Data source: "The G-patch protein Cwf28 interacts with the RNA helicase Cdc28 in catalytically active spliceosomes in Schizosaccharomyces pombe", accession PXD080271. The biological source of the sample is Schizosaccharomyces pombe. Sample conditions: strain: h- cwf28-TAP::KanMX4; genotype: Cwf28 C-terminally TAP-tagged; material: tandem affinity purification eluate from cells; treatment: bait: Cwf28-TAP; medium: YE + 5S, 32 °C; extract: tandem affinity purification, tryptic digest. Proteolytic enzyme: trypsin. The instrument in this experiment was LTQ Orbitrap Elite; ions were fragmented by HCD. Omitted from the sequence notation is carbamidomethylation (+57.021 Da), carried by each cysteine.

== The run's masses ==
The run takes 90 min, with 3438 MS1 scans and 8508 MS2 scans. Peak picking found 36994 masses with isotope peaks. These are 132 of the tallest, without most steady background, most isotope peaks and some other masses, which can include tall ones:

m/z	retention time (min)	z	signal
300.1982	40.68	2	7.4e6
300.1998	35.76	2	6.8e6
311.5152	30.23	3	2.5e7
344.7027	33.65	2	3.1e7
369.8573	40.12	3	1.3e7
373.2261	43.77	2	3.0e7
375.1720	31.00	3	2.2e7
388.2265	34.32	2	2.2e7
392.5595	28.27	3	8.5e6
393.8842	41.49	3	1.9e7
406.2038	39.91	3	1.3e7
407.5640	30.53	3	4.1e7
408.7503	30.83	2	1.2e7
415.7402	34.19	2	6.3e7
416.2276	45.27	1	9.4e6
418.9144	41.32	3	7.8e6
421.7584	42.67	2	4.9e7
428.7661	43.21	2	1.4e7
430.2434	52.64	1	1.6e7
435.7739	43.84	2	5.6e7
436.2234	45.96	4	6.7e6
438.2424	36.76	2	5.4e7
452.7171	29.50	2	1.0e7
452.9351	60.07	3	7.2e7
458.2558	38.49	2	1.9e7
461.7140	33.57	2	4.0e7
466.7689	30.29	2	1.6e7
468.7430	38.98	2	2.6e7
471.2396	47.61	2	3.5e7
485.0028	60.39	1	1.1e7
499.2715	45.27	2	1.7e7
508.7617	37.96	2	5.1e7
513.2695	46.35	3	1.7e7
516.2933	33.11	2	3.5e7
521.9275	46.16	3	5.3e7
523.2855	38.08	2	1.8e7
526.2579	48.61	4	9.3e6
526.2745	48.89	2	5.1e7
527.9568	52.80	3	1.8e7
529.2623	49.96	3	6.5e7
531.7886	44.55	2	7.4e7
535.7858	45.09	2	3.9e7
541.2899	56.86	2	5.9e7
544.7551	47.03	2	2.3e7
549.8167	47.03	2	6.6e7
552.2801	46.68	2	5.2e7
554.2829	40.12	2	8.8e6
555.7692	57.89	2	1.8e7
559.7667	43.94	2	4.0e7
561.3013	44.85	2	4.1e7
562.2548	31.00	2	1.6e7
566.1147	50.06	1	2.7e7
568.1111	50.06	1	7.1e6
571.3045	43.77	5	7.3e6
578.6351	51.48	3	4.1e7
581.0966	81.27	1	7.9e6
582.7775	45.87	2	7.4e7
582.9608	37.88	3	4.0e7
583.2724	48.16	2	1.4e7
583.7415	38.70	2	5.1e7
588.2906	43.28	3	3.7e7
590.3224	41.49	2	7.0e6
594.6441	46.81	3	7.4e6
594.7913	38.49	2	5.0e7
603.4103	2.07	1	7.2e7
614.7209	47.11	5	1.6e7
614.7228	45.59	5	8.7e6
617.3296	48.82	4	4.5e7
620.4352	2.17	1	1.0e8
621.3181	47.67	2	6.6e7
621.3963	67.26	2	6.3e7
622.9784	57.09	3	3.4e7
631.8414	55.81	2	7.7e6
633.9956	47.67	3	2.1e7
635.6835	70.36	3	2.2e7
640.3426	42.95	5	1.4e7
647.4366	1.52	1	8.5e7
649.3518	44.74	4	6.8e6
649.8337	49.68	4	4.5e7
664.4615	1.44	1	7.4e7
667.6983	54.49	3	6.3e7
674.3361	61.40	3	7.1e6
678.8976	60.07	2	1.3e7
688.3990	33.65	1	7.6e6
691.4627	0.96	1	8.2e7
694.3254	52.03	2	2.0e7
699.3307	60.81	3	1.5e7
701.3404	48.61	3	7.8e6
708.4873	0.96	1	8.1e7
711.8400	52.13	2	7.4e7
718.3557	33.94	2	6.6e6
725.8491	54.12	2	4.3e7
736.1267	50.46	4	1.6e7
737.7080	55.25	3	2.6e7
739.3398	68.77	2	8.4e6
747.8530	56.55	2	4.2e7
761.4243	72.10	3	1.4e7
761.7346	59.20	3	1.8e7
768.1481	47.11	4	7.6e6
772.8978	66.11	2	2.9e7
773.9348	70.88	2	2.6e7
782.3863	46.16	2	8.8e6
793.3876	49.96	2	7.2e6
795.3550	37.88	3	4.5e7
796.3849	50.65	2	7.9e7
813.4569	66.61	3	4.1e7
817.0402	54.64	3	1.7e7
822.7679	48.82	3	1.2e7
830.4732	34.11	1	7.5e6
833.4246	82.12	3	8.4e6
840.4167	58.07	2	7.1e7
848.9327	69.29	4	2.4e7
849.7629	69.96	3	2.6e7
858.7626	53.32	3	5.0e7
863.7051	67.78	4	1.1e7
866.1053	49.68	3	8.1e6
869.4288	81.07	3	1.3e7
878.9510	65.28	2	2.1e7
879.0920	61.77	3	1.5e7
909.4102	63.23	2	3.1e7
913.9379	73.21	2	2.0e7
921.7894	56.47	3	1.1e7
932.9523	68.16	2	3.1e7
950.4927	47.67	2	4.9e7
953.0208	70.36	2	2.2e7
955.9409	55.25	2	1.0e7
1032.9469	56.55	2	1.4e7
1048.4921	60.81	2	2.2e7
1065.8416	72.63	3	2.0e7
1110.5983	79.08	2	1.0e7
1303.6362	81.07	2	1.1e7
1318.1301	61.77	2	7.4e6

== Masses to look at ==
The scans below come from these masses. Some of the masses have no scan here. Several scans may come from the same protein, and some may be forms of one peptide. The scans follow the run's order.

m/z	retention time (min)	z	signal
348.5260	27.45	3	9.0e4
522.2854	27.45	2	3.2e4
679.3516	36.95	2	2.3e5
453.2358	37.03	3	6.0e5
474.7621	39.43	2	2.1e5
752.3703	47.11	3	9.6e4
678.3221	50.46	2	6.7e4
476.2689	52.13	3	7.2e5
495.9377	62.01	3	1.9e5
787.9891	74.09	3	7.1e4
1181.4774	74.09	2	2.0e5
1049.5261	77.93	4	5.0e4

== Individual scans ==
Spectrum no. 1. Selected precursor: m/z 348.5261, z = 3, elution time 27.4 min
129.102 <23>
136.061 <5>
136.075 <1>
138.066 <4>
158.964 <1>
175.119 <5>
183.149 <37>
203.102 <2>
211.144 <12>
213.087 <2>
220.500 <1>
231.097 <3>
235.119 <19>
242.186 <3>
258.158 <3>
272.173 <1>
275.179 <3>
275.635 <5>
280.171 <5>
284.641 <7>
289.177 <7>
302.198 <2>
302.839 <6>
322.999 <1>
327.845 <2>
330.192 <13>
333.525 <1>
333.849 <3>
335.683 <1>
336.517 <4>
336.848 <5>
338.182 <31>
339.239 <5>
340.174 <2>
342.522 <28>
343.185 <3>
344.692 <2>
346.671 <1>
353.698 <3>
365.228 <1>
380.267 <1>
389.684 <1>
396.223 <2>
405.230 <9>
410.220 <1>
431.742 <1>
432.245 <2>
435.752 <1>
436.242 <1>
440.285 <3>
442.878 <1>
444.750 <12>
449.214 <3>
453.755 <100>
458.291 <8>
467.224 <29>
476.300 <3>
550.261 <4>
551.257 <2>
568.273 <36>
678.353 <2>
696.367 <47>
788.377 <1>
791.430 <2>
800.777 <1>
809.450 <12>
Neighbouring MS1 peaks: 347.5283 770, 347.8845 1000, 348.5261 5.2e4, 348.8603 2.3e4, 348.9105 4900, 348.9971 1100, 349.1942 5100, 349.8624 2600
First choice: HPIKTEYR (very strong, 99%)
From: Pre-mRNA-splicing factor spp42 (spp42, O14187)
Interpreted peaks: immonium Y (136.08), y1 (175.12), int(PI-CO) (183.15), int(TE-CO) (203.10), int(PI) (211.14), int(TE-H2O) (213.09), int(TE) (231.10), b2 (235.12), int(IK) (242.19), y4-H2O++ (275.64), b5-H2O++ (280.17), y4++ (284.64), b5++ (289.18), y7+++ (302.84), b3-H2O (330.19), y2 (338.18), int(PIK) (339.24), y5-NH3++ (340.17), p-H2O+++ (342.52), b6-H2O++ (344.69), b6++ (353.70), y6-H2O++ (396.22), y6++ (405.23), int(PIKT) (440.29), y7-H2O++ (444.75), y3-H2O (449.21), y7++ (453.76), b4-H2O (458.29), y3 (467.22), b4 (476.30), y4-H2O (550.26), y4 (568.27), y5-H2O (678.35), y5 (696.37), y6 (809.45)

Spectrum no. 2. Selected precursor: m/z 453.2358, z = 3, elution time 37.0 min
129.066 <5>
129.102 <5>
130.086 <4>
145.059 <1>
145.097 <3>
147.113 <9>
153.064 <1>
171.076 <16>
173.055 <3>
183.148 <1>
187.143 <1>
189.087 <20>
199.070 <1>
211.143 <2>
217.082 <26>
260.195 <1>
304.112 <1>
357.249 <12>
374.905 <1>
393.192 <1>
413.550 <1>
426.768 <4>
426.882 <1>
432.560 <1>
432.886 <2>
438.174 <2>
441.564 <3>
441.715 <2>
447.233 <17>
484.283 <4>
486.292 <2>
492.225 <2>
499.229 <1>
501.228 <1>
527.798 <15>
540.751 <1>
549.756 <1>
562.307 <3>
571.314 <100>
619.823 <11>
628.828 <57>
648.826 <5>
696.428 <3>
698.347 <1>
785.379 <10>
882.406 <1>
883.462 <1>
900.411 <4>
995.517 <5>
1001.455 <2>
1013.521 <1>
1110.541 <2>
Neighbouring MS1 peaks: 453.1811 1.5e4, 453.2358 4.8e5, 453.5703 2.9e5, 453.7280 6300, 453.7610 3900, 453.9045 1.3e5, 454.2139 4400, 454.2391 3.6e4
First choice: TDSSDRPIEPLK (very strong, 99%)
From: Peptidyl-prolyl cis-trans isomerase ppi1 (ppi1, P87051)
Interpreted peaks: y1-H2O (129.10), y1-NH3 (130.09), y1 (147.11), int(PI-CO) (183.15), a2 (189.09), b2-H2O (199.07), int(PI) (211.14), b2 (217.08), y2 (260.20), b3 (304.11), y3 (357.25), y7++ (426.77), p-H2O+++ (447.23), y8++ (484.28), y4 (486.29), b9-H2O++ (492.23), b9++ (501.23), y9++ (527.80), b10-H2O++ (540.75), b10++ (549.76), y10-H2O++ (562.31), y10++ (571.31), y11-H2O++ (619.82), y11++ (628.83), y6 (696.43), b9 (1001.46)

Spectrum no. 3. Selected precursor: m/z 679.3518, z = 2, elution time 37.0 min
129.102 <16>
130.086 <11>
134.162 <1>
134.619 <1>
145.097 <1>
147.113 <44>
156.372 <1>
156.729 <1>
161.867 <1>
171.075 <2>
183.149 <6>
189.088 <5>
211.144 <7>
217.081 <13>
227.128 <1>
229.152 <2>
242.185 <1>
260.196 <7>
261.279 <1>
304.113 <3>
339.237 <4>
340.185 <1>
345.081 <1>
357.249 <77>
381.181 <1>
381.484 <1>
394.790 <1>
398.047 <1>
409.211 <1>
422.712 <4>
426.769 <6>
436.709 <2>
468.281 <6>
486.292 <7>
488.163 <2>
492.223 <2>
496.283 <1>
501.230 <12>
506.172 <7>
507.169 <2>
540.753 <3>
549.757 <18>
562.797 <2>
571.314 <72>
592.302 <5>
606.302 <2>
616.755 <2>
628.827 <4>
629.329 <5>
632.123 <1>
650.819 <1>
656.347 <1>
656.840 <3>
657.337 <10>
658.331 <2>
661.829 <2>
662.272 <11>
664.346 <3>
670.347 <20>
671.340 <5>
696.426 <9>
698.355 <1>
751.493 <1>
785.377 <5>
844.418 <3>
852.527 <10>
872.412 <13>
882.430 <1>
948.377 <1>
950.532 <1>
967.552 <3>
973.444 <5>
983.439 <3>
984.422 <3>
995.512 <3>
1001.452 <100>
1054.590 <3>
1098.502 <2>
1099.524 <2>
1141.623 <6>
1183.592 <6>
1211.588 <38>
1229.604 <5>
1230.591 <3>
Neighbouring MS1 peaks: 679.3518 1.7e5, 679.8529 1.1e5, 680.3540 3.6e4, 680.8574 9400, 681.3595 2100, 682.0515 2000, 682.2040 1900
Same neutral mass as scan 2, in a different charge state and at about the same time. The peaks in common include scan 2's y1, y2, y3, y4, y6, y7++, y10++ and y11++.
First choice: TDSSDRPIEPLK (very strong, 99%)
From: Peptidyl-prolyl cis-trans isomerase ppi1 (ppi1, P87051)
Interpreted peaks: y1-H2O (129.10), y1-NH3 (130.09), y1 (147.11), int(PI-CO) (183.15), a2 (189.09), int(PI) (211.14), b2 (217.08), y2-H2O (242.19), y2 (260.20), b3 (304.11), y3-H2O (339.24), int(PIE) (340.19), y3 (357.25), y7++ (426.77), b8++ (436.71), y4-H2O (468.28), y4 (486.29), b5-H2O (488.16), b9-H2O++ (492.22), b9++ (501.23), b5 (506.17), b10-H2O++ (540.75), b10++ (549.76), y10-NH3++ (562.80), y10++ (571.31), b11++ (606.30), y11++ (628.83), y11++ iso1 (629.33), b6 (662.27), p-H2O++ (670.35), y6 (696.43), a8 (844.42), y7 (852.53), b8 (872.41), y8-NH3 (950.53), y8 (967.55), b9-H2O (983.44), b9-NH3 (984.42), b9 (1001.45), y9 (1054.59), b10 (1098.50), y10 (1141.62), a11 (1183.59), b11 (1211.59)

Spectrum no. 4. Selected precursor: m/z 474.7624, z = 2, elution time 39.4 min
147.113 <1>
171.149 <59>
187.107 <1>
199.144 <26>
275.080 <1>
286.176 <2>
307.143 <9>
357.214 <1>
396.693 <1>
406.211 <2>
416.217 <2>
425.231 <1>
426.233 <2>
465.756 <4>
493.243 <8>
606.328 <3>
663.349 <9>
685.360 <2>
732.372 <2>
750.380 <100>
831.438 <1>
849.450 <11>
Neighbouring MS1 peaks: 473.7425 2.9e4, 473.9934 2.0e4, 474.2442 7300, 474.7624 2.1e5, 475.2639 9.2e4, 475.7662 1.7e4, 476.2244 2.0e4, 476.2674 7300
First choice: VVSGLSVCK (very strong, 99%)
From: Peptidyl-prolyl cis-trans isomerase ppi1 (ppi1, P87051)
Interpreted peaks: y1 (147.11), a2 (171.15), int(VS) (187.11), b2 (199.14), b3 (286.18), y2 (307.14), int(VSGL) (357.21), y3 (406.21), y8++ (425.23), p-H2O++ (465.76), y4 (493.24), y5 (606.33), y6 (663.35), y7-H2O (732.37), y7 (750.38), y8-H2O (831.44), y8 (849.45)

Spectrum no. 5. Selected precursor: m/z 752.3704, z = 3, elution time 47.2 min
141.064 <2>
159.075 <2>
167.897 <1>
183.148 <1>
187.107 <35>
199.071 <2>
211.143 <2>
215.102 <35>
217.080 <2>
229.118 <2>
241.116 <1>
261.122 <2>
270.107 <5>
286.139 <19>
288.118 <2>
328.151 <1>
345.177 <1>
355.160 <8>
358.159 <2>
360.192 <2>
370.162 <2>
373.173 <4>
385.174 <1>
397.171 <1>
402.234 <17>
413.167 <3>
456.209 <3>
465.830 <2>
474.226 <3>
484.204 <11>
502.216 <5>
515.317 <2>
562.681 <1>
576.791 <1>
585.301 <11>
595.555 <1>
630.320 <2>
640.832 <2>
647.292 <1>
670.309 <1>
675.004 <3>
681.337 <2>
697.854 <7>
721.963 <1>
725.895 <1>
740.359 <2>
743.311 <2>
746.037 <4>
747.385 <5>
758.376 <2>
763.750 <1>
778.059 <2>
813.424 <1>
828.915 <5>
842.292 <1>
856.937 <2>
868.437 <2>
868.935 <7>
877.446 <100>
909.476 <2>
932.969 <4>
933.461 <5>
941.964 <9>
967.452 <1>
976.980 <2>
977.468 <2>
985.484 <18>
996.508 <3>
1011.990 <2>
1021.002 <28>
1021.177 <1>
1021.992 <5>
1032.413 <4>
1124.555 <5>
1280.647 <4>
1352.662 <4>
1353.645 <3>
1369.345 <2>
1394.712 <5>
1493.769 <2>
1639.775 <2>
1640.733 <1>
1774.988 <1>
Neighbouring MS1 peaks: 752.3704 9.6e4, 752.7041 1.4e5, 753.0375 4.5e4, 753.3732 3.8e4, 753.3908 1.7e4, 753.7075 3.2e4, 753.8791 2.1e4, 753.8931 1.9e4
First choice: DVASEPYVNGVQSQEHLPSAK (very strong, 99%)
From: Putative G3BP-like protein (nxt3, O94260)
Interpreted peaks: int(AS-H2O) (141.06), int(AS) (159.08), int(LP-CO) (183.15), a2 (187.11), int(SE-H2O) (199.07), int(LP) (211.14), b2 (215.10), int(SE) (217.08), int(PY) (261.12), int(ASE-H2O) (270.11), b3 (286.14), int(ASE) (288.12), a4 (345.18), b4-H2O (355.16), int(PYV) (360.19), b4 (373.17), int(ASEP) (385.17), y4 (402.23), b5-H2O (484.20), b5 (502.22), y5 (515.32), int(PYVNGV) (630.32), y12++ (640.83), y13++ (697.85), y14++ (747.39), y15++ (828.92), y16-H2O++ (868.44), y16-NH3++ (868.94), y16++ (877.45), y8 (909.48), y17-H2O++ (932.97), y17-NH3++ (933.46), y17++ (941.96), b18-NH3++ (967.45), y18-NH3++ (976.98), y18++ (985.48), y9 (996.51), y19-H2O++ (1011.99), y19++ (1021.00), y10 (1124.56), y12 (1280.65), y13 (1394.71), y14 (1493.77)

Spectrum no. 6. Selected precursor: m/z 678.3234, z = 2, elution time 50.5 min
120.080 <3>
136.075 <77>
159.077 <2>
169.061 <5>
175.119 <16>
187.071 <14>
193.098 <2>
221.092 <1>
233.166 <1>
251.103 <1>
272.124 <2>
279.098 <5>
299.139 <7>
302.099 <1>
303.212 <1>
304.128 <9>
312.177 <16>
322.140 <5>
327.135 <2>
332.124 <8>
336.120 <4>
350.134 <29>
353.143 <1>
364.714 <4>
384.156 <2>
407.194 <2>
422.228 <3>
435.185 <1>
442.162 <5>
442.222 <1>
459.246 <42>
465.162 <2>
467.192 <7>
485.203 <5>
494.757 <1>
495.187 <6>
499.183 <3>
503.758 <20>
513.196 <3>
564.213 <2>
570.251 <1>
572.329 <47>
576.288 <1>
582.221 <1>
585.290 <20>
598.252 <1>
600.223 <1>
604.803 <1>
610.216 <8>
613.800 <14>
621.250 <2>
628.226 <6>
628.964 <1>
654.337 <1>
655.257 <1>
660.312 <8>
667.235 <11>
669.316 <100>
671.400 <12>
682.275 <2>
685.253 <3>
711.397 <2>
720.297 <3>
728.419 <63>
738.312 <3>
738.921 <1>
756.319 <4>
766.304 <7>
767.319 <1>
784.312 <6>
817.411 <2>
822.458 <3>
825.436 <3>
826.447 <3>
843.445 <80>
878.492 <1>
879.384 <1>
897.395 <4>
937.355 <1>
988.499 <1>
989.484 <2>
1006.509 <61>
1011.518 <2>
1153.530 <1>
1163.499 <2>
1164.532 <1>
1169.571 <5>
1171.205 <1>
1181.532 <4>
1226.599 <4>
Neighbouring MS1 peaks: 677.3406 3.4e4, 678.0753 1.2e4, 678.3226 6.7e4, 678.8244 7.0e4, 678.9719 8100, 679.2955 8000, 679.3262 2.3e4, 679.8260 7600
First choice: EGYYDGVIFHR (very strong, 99%)
From: Peptidyl-prolyl cis-trans isomerase ppi1 (ppi1, P87051)
Interpreted peaks: immonium F (120.08), immonium Y (136.08), a2 (159.08), b2-H2O (169.06), y1 (175.12), b2 (187.07), int(GY-CO) (193.10), int(GY) (221.09), int(YD-CO) (251.10), int(DGV) (272.12), int(YD) (279.10), int(YY-CO) (299.14), y2 (312.18), a3 (322.14), int(YY) (327.14), b3-H2O (332.12), int(YDG) (336.12), b3 (350.13), y6++ (364.71), int(GYY) (384.16), y7++ (422.23), int(YDGV) (435.19), int(YYD) (442.16), y3-NH3 (442.22), y3 (459.25), a4 (485.20), y8-H2O++ (494.76), b4-H2O (495.19), int(GYYD) (499.18), y8++ (503.76), b4 (513.20), y4 (572.33), y9-H2O++ (576.29), y9++ (585.29), b5-H2O (610.22), y10++ (613.80), b5 (628.23), b6-H2O (667.24), p-H2O++ (669.32), y5 (671.40), y6-NH3 (711.40), y6 (728.42), a7 (756.32), b7-H2O (766.30), b7 (784.31), y7-H2O (825.44), y7 (843.45), b8-H2O (879.38), b8 (897.40), y8-H2O (988.50), y8-NH3 (989.48), y8 (1006.51), a10 (1153.53), y9 (1169.57), b10 (1181.53), y10 (1226.60)

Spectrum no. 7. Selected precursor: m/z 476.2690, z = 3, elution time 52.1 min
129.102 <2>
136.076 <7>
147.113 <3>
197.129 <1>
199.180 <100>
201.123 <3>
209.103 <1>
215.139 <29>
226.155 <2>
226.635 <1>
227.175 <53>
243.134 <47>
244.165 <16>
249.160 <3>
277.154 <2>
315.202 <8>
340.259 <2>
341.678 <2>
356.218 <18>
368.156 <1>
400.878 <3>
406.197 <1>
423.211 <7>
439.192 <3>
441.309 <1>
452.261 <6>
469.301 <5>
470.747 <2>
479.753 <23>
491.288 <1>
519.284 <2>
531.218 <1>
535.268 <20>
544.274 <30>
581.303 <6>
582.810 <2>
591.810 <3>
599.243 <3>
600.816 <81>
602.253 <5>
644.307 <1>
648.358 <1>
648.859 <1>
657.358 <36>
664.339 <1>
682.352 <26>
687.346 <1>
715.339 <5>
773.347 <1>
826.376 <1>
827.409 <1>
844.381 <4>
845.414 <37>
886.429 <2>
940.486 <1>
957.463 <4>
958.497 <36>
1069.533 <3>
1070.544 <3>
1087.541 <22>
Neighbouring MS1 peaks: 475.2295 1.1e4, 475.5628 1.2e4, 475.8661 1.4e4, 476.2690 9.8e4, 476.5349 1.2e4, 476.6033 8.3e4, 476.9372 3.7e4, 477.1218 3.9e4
First choice: ILIELYTEHAPK (very strong, 99%)
From: Peptidyl-prolyl cis-trans isomerase ppi1 (ppi1, P87051)
Interpreted peaks: y1-H2O (129.10), immonium Y (136.08), y1 (147.11), a2 (199.18), int(HA) (209.10), int(IE-CO) (215.14), y2-H2O (226.16), y4++ (226.64), b2 (227.18), int(IE) (243.13), y2 (244.17), int(LY-CO) (249.16), int(LY) (277.15), y3 (315.20), b3 (340.26), y6++ (341.68), int(LIE) (356.22), int(TEH) (368.16), y10+++ (400.88), int(ELY) (406.20), y7++ (423.21), int(TEHA) (439.19), a4 (441.31), y4 (452.26), b4 (469.30), y8-H2O++ (470.75), y8++ (479.75), int(IELY) (519.28), int(YTEH) (531.22), y9-H2O++ (535.27), y9++ (544.27), y5 (581.30), y10-H2O++ (591.81), y10++ (600.82), y11-H2O++ (648.36), y11-H2O++ iso1 (648.86), y11++ (657.36), y6-H2O (664.34), y6 (682.35), y7-H2O (827.41), y7 (845.41), y8-H2O (940.49), y8 (958.50), y9-H2O (1069.53), y9 (1087.54)

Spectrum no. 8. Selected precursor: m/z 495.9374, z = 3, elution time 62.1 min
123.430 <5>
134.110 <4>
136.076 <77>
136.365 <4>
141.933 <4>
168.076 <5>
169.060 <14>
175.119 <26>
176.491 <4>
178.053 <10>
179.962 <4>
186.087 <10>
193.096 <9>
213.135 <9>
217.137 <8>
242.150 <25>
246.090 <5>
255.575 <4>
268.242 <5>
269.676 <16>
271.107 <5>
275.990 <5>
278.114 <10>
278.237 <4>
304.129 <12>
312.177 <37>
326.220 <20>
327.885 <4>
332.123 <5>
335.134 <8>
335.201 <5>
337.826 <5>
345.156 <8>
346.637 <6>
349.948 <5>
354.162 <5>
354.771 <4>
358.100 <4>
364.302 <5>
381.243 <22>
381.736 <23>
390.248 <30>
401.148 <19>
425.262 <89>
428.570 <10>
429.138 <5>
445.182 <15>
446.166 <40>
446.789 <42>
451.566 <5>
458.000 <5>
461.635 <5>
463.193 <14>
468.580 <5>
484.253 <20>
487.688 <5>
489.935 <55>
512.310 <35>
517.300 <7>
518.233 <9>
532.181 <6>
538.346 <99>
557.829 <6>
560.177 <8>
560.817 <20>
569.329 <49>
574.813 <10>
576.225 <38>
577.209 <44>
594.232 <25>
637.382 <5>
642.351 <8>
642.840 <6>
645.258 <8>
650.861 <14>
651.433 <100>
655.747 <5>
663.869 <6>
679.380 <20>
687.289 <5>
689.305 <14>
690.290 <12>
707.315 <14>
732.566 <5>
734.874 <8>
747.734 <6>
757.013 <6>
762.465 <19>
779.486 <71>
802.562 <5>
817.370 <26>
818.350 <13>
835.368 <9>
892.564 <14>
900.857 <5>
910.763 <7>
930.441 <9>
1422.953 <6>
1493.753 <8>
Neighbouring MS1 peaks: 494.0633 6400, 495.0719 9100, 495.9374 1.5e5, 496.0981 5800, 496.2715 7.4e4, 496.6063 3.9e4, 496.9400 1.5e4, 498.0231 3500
First choice: QGYNMLQLLIHR (very strong, 99%)
From: Pre-mRNA-splicing factor spp42 (spp42, O14187)
Interpreted peaks: immonium Y (136.08), b2-H2O (168.08), b2-NH3 (169.06), y1 (175.12), b2 (186.09), y3++ (213.14), int(LQ) (242.15), int(NM) (246.09), y4++ (269.68), int(YN) (278.11), y2 (312.18), y5++ (326.22), b3-NH3 (332.12), int(GYN) (335.13), y6-NH3++ (381.74), y6++ (390.25), y3 (425.26), b4-H2O (445.18), b4-NH3 (446.17), y7++ (446.79), b4 (463.19), p-H2O+++ (489.94), y8++ (512.31), y4 (538.35), y9-NH3++ (560.82), y9++ (569.33), b5-H2O (576.23), b5-NH3 (577.21), b5 (594.23), y10-NH3++ (642.35), y10++ (650.86), y5 (651.43), y11++ (679.38), b6-H2O (689.31), b6-NH3 (690.29), b6 (707.32), y6-NH3 (762.47), y6 (779.49), b7-H2O (817.37), b7-NH3 (818.35), b7 (835.37), y7 (892.56), b8-H2O (930.44)

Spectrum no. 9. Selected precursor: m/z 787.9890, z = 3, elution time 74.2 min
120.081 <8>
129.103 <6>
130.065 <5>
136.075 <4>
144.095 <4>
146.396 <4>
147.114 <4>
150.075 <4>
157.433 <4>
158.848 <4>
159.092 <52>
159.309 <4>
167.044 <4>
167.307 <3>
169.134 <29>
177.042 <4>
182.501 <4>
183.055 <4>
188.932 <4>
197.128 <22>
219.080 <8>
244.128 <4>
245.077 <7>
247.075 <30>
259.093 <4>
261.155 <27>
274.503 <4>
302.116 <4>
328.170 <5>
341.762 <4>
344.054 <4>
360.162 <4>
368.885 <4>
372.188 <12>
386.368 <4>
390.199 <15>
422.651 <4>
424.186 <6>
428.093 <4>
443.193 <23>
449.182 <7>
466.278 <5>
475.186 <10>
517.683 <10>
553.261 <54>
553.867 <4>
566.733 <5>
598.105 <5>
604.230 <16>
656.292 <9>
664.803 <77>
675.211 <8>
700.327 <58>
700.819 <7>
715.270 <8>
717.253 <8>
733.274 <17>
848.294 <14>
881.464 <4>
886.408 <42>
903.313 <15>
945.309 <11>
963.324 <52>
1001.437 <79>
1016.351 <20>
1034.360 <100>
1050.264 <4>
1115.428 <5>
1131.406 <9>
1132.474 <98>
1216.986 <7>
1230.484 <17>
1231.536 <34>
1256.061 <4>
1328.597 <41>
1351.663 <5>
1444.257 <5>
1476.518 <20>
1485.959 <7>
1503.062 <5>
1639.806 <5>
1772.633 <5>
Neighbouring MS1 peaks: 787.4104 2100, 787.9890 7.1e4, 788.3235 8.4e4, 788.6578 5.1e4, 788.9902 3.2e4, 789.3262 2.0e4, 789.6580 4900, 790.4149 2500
First choice: MDLDEEDDAPVMDWFYENK (very strong, 99%)
From: Pre-mRNA-splicing factor spp42 (spp42, O14187)
Interpreted peaks: immonium F (120.08), y1-H2O (129.10), immonium Y (136.08), y1 (147.11), immonium W (159.09), int(PV-CO) (169.13), int(PV) (197.13), a2 (219.08), y2-NH3 (244.13), int(DE) (245.08), b2 (247.08), int(EE) (259.09), y2 (261.16), int(PVM) (328.17), b3 (360.16), y3-H2O (372.19), y3 (390.20), int(PVMD) (443.19), int(DWF) (449.18), b4 (475.19), y4 (553.26), b5 (604.23), y10-NH3++ (656.29), y10++ (664.80), y5 (700.33), b6 (733.27), b7 (848.29), y6 (886.41), b8-H2O (945.31), b8 (963.32), y7 (1001.44), b9-H2O (1016.35), b9 (1034.36), b10 (1131.41), y8 (1132.47), b11 (1230.48), y9 (1231.54), y10 (1328.60)

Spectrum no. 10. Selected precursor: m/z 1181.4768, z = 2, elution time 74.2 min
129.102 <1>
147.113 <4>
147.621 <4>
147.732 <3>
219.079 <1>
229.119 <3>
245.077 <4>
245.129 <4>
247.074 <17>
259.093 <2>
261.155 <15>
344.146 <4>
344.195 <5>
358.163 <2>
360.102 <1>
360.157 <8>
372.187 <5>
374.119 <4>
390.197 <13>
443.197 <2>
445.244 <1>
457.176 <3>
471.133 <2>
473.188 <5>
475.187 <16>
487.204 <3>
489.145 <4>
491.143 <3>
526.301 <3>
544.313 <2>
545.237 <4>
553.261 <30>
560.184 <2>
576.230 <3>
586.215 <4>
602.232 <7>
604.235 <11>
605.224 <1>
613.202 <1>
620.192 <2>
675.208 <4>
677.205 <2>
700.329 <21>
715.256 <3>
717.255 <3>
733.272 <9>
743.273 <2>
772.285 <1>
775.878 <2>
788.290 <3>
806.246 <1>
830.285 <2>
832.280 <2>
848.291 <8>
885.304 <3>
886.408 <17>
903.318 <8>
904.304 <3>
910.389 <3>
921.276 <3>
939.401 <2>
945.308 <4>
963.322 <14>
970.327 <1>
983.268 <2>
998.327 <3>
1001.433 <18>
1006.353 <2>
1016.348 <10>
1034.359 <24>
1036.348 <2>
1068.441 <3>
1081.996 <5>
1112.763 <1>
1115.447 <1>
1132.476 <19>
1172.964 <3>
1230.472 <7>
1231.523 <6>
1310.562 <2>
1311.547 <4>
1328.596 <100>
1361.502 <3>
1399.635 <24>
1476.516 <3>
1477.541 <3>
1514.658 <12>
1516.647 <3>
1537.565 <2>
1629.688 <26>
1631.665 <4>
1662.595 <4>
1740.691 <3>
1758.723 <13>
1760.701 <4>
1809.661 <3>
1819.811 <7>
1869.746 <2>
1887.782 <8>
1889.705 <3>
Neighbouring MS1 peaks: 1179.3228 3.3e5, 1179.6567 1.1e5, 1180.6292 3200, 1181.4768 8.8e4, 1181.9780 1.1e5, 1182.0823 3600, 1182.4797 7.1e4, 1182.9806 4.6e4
The same neutral mass as scan 9, in a different charge state and at about the same time. The peaks in common include scan 9's y2, y3, y4, y5, y6, y7, y8 and y10.
First choice: MDLDEEDDAPVMDWFYENK (very strong, 99%)
From: Pre-mRNA-splicing factor spp42 (spp42, O14187)
Interpreted peaks: y1-H2O (129.10), y1 (147.11), a2 (219.08), int(DL) (229.12), int(DE) (245.08), b2 (247.07), int(EE) (259.09), y2 (261.16), int(DLD) (344.15), int(LDE) (358.16), int(EDD) (360.10), b3 (360.16), y3-H2O (372.19), int(DEE) (374.12), y3 (390.20), int(PVMD) (443.20), b4-H2O (457.18), int(DLDE) (473.19), b4 (475.19), int(LDEE) (487.20), int(DEED) (489.15), y4 (553.26), b5-H2O (586.22), y5 (700.33), b6-H2O (715.26), b6 (733.27), b7-H2O (830.29), b7 (848.29), y6 (886.41), b8-H2O (945.31), b8 (963.32), y7 (1001.43), b9-H2O (1016.35), b9 (1034.36), y8-NH3 (1115.45), y8 (1132.48), p-NH3++ (1172.96), b11 (1230.47), y10 (1328.60), y11 (1399.64), y12 (1514.66), y13 (1629.69), y14 (1758.72), y15-H2O (1869.75), y15 (1887.78)

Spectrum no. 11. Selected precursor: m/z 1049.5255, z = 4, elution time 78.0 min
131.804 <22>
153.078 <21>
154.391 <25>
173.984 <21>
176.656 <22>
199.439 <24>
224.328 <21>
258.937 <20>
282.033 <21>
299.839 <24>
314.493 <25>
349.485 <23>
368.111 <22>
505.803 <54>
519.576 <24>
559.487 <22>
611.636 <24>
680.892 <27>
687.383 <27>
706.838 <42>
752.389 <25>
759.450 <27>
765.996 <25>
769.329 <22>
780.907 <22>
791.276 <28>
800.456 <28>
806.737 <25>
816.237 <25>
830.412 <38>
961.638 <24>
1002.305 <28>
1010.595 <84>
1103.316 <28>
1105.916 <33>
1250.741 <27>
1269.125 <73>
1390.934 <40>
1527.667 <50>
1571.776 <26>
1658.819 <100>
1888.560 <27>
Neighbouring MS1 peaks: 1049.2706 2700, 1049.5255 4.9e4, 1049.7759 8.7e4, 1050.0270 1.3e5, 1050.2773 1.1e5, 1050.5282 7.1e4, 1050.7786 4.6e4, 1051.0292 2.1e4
First choice: SVALSEYHQPSNVFVPPEDPDLPAFFWDPIINPITSR (weak, 60%)
From: Pre-mRNA-splicing factor spp42 (spp42, O14187), if the peptide is right
Interpreted peaks: y9++ (505.80), y6 (687.38), b13++ (706.84), y7 (800.46), y9 (1010.60), y22++ (1269.13), b15 (1658.82)

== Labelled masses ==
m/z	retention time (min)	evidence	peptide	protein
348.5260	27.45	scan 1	HPIKTEYR	spp42
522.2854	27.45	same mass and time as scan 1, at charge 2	HPIKTEYR	spp42
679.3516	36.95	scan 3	TDSSDRPIEPLK	ppi1
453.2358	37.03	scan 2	TDSSDRPIEPLK	ppi1
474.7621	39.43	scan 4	VVSGLSVCK	ppi1
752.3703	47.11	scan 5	DVASEPYVNGVQSQEHLPSAK	nxt3
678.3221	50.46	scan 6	EGYYDGVIFHR	ppi1
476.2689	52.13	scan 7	ILIELYTEHAPK	ppi1
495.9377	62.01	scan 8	QGYNMLQLLIHR	spp42
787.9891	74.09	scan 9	MDLDEEDDAPVMDWFYENK	spp42
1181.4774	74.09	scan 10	MDLDEEDDAPVMDWFYENK	spp42
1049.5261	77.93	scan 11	SVALSEYHQPSNVFVPPEDPDLPAFFWDPIINPITSR (uncertain)	spp42, if the peptide is right

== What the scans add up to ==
- Scans 1, 8, 9 and 10: 3 peptides of Pre-mRNA-splicing factor spp42 (spp42, O14187). These scans cover residues 213-231, 325-332 and 522-533 of its 2363 residues. Scan 11 may belong here too.
- Scans 2, 3, 4, 6 and 7: 4 peptides of Peptidyl-prolyl cis-trans isomerase ppi1 (ppi1, P87051). These scans cover residues 13-24, 35-45, 122-130 and 137-148 of its 155 residues.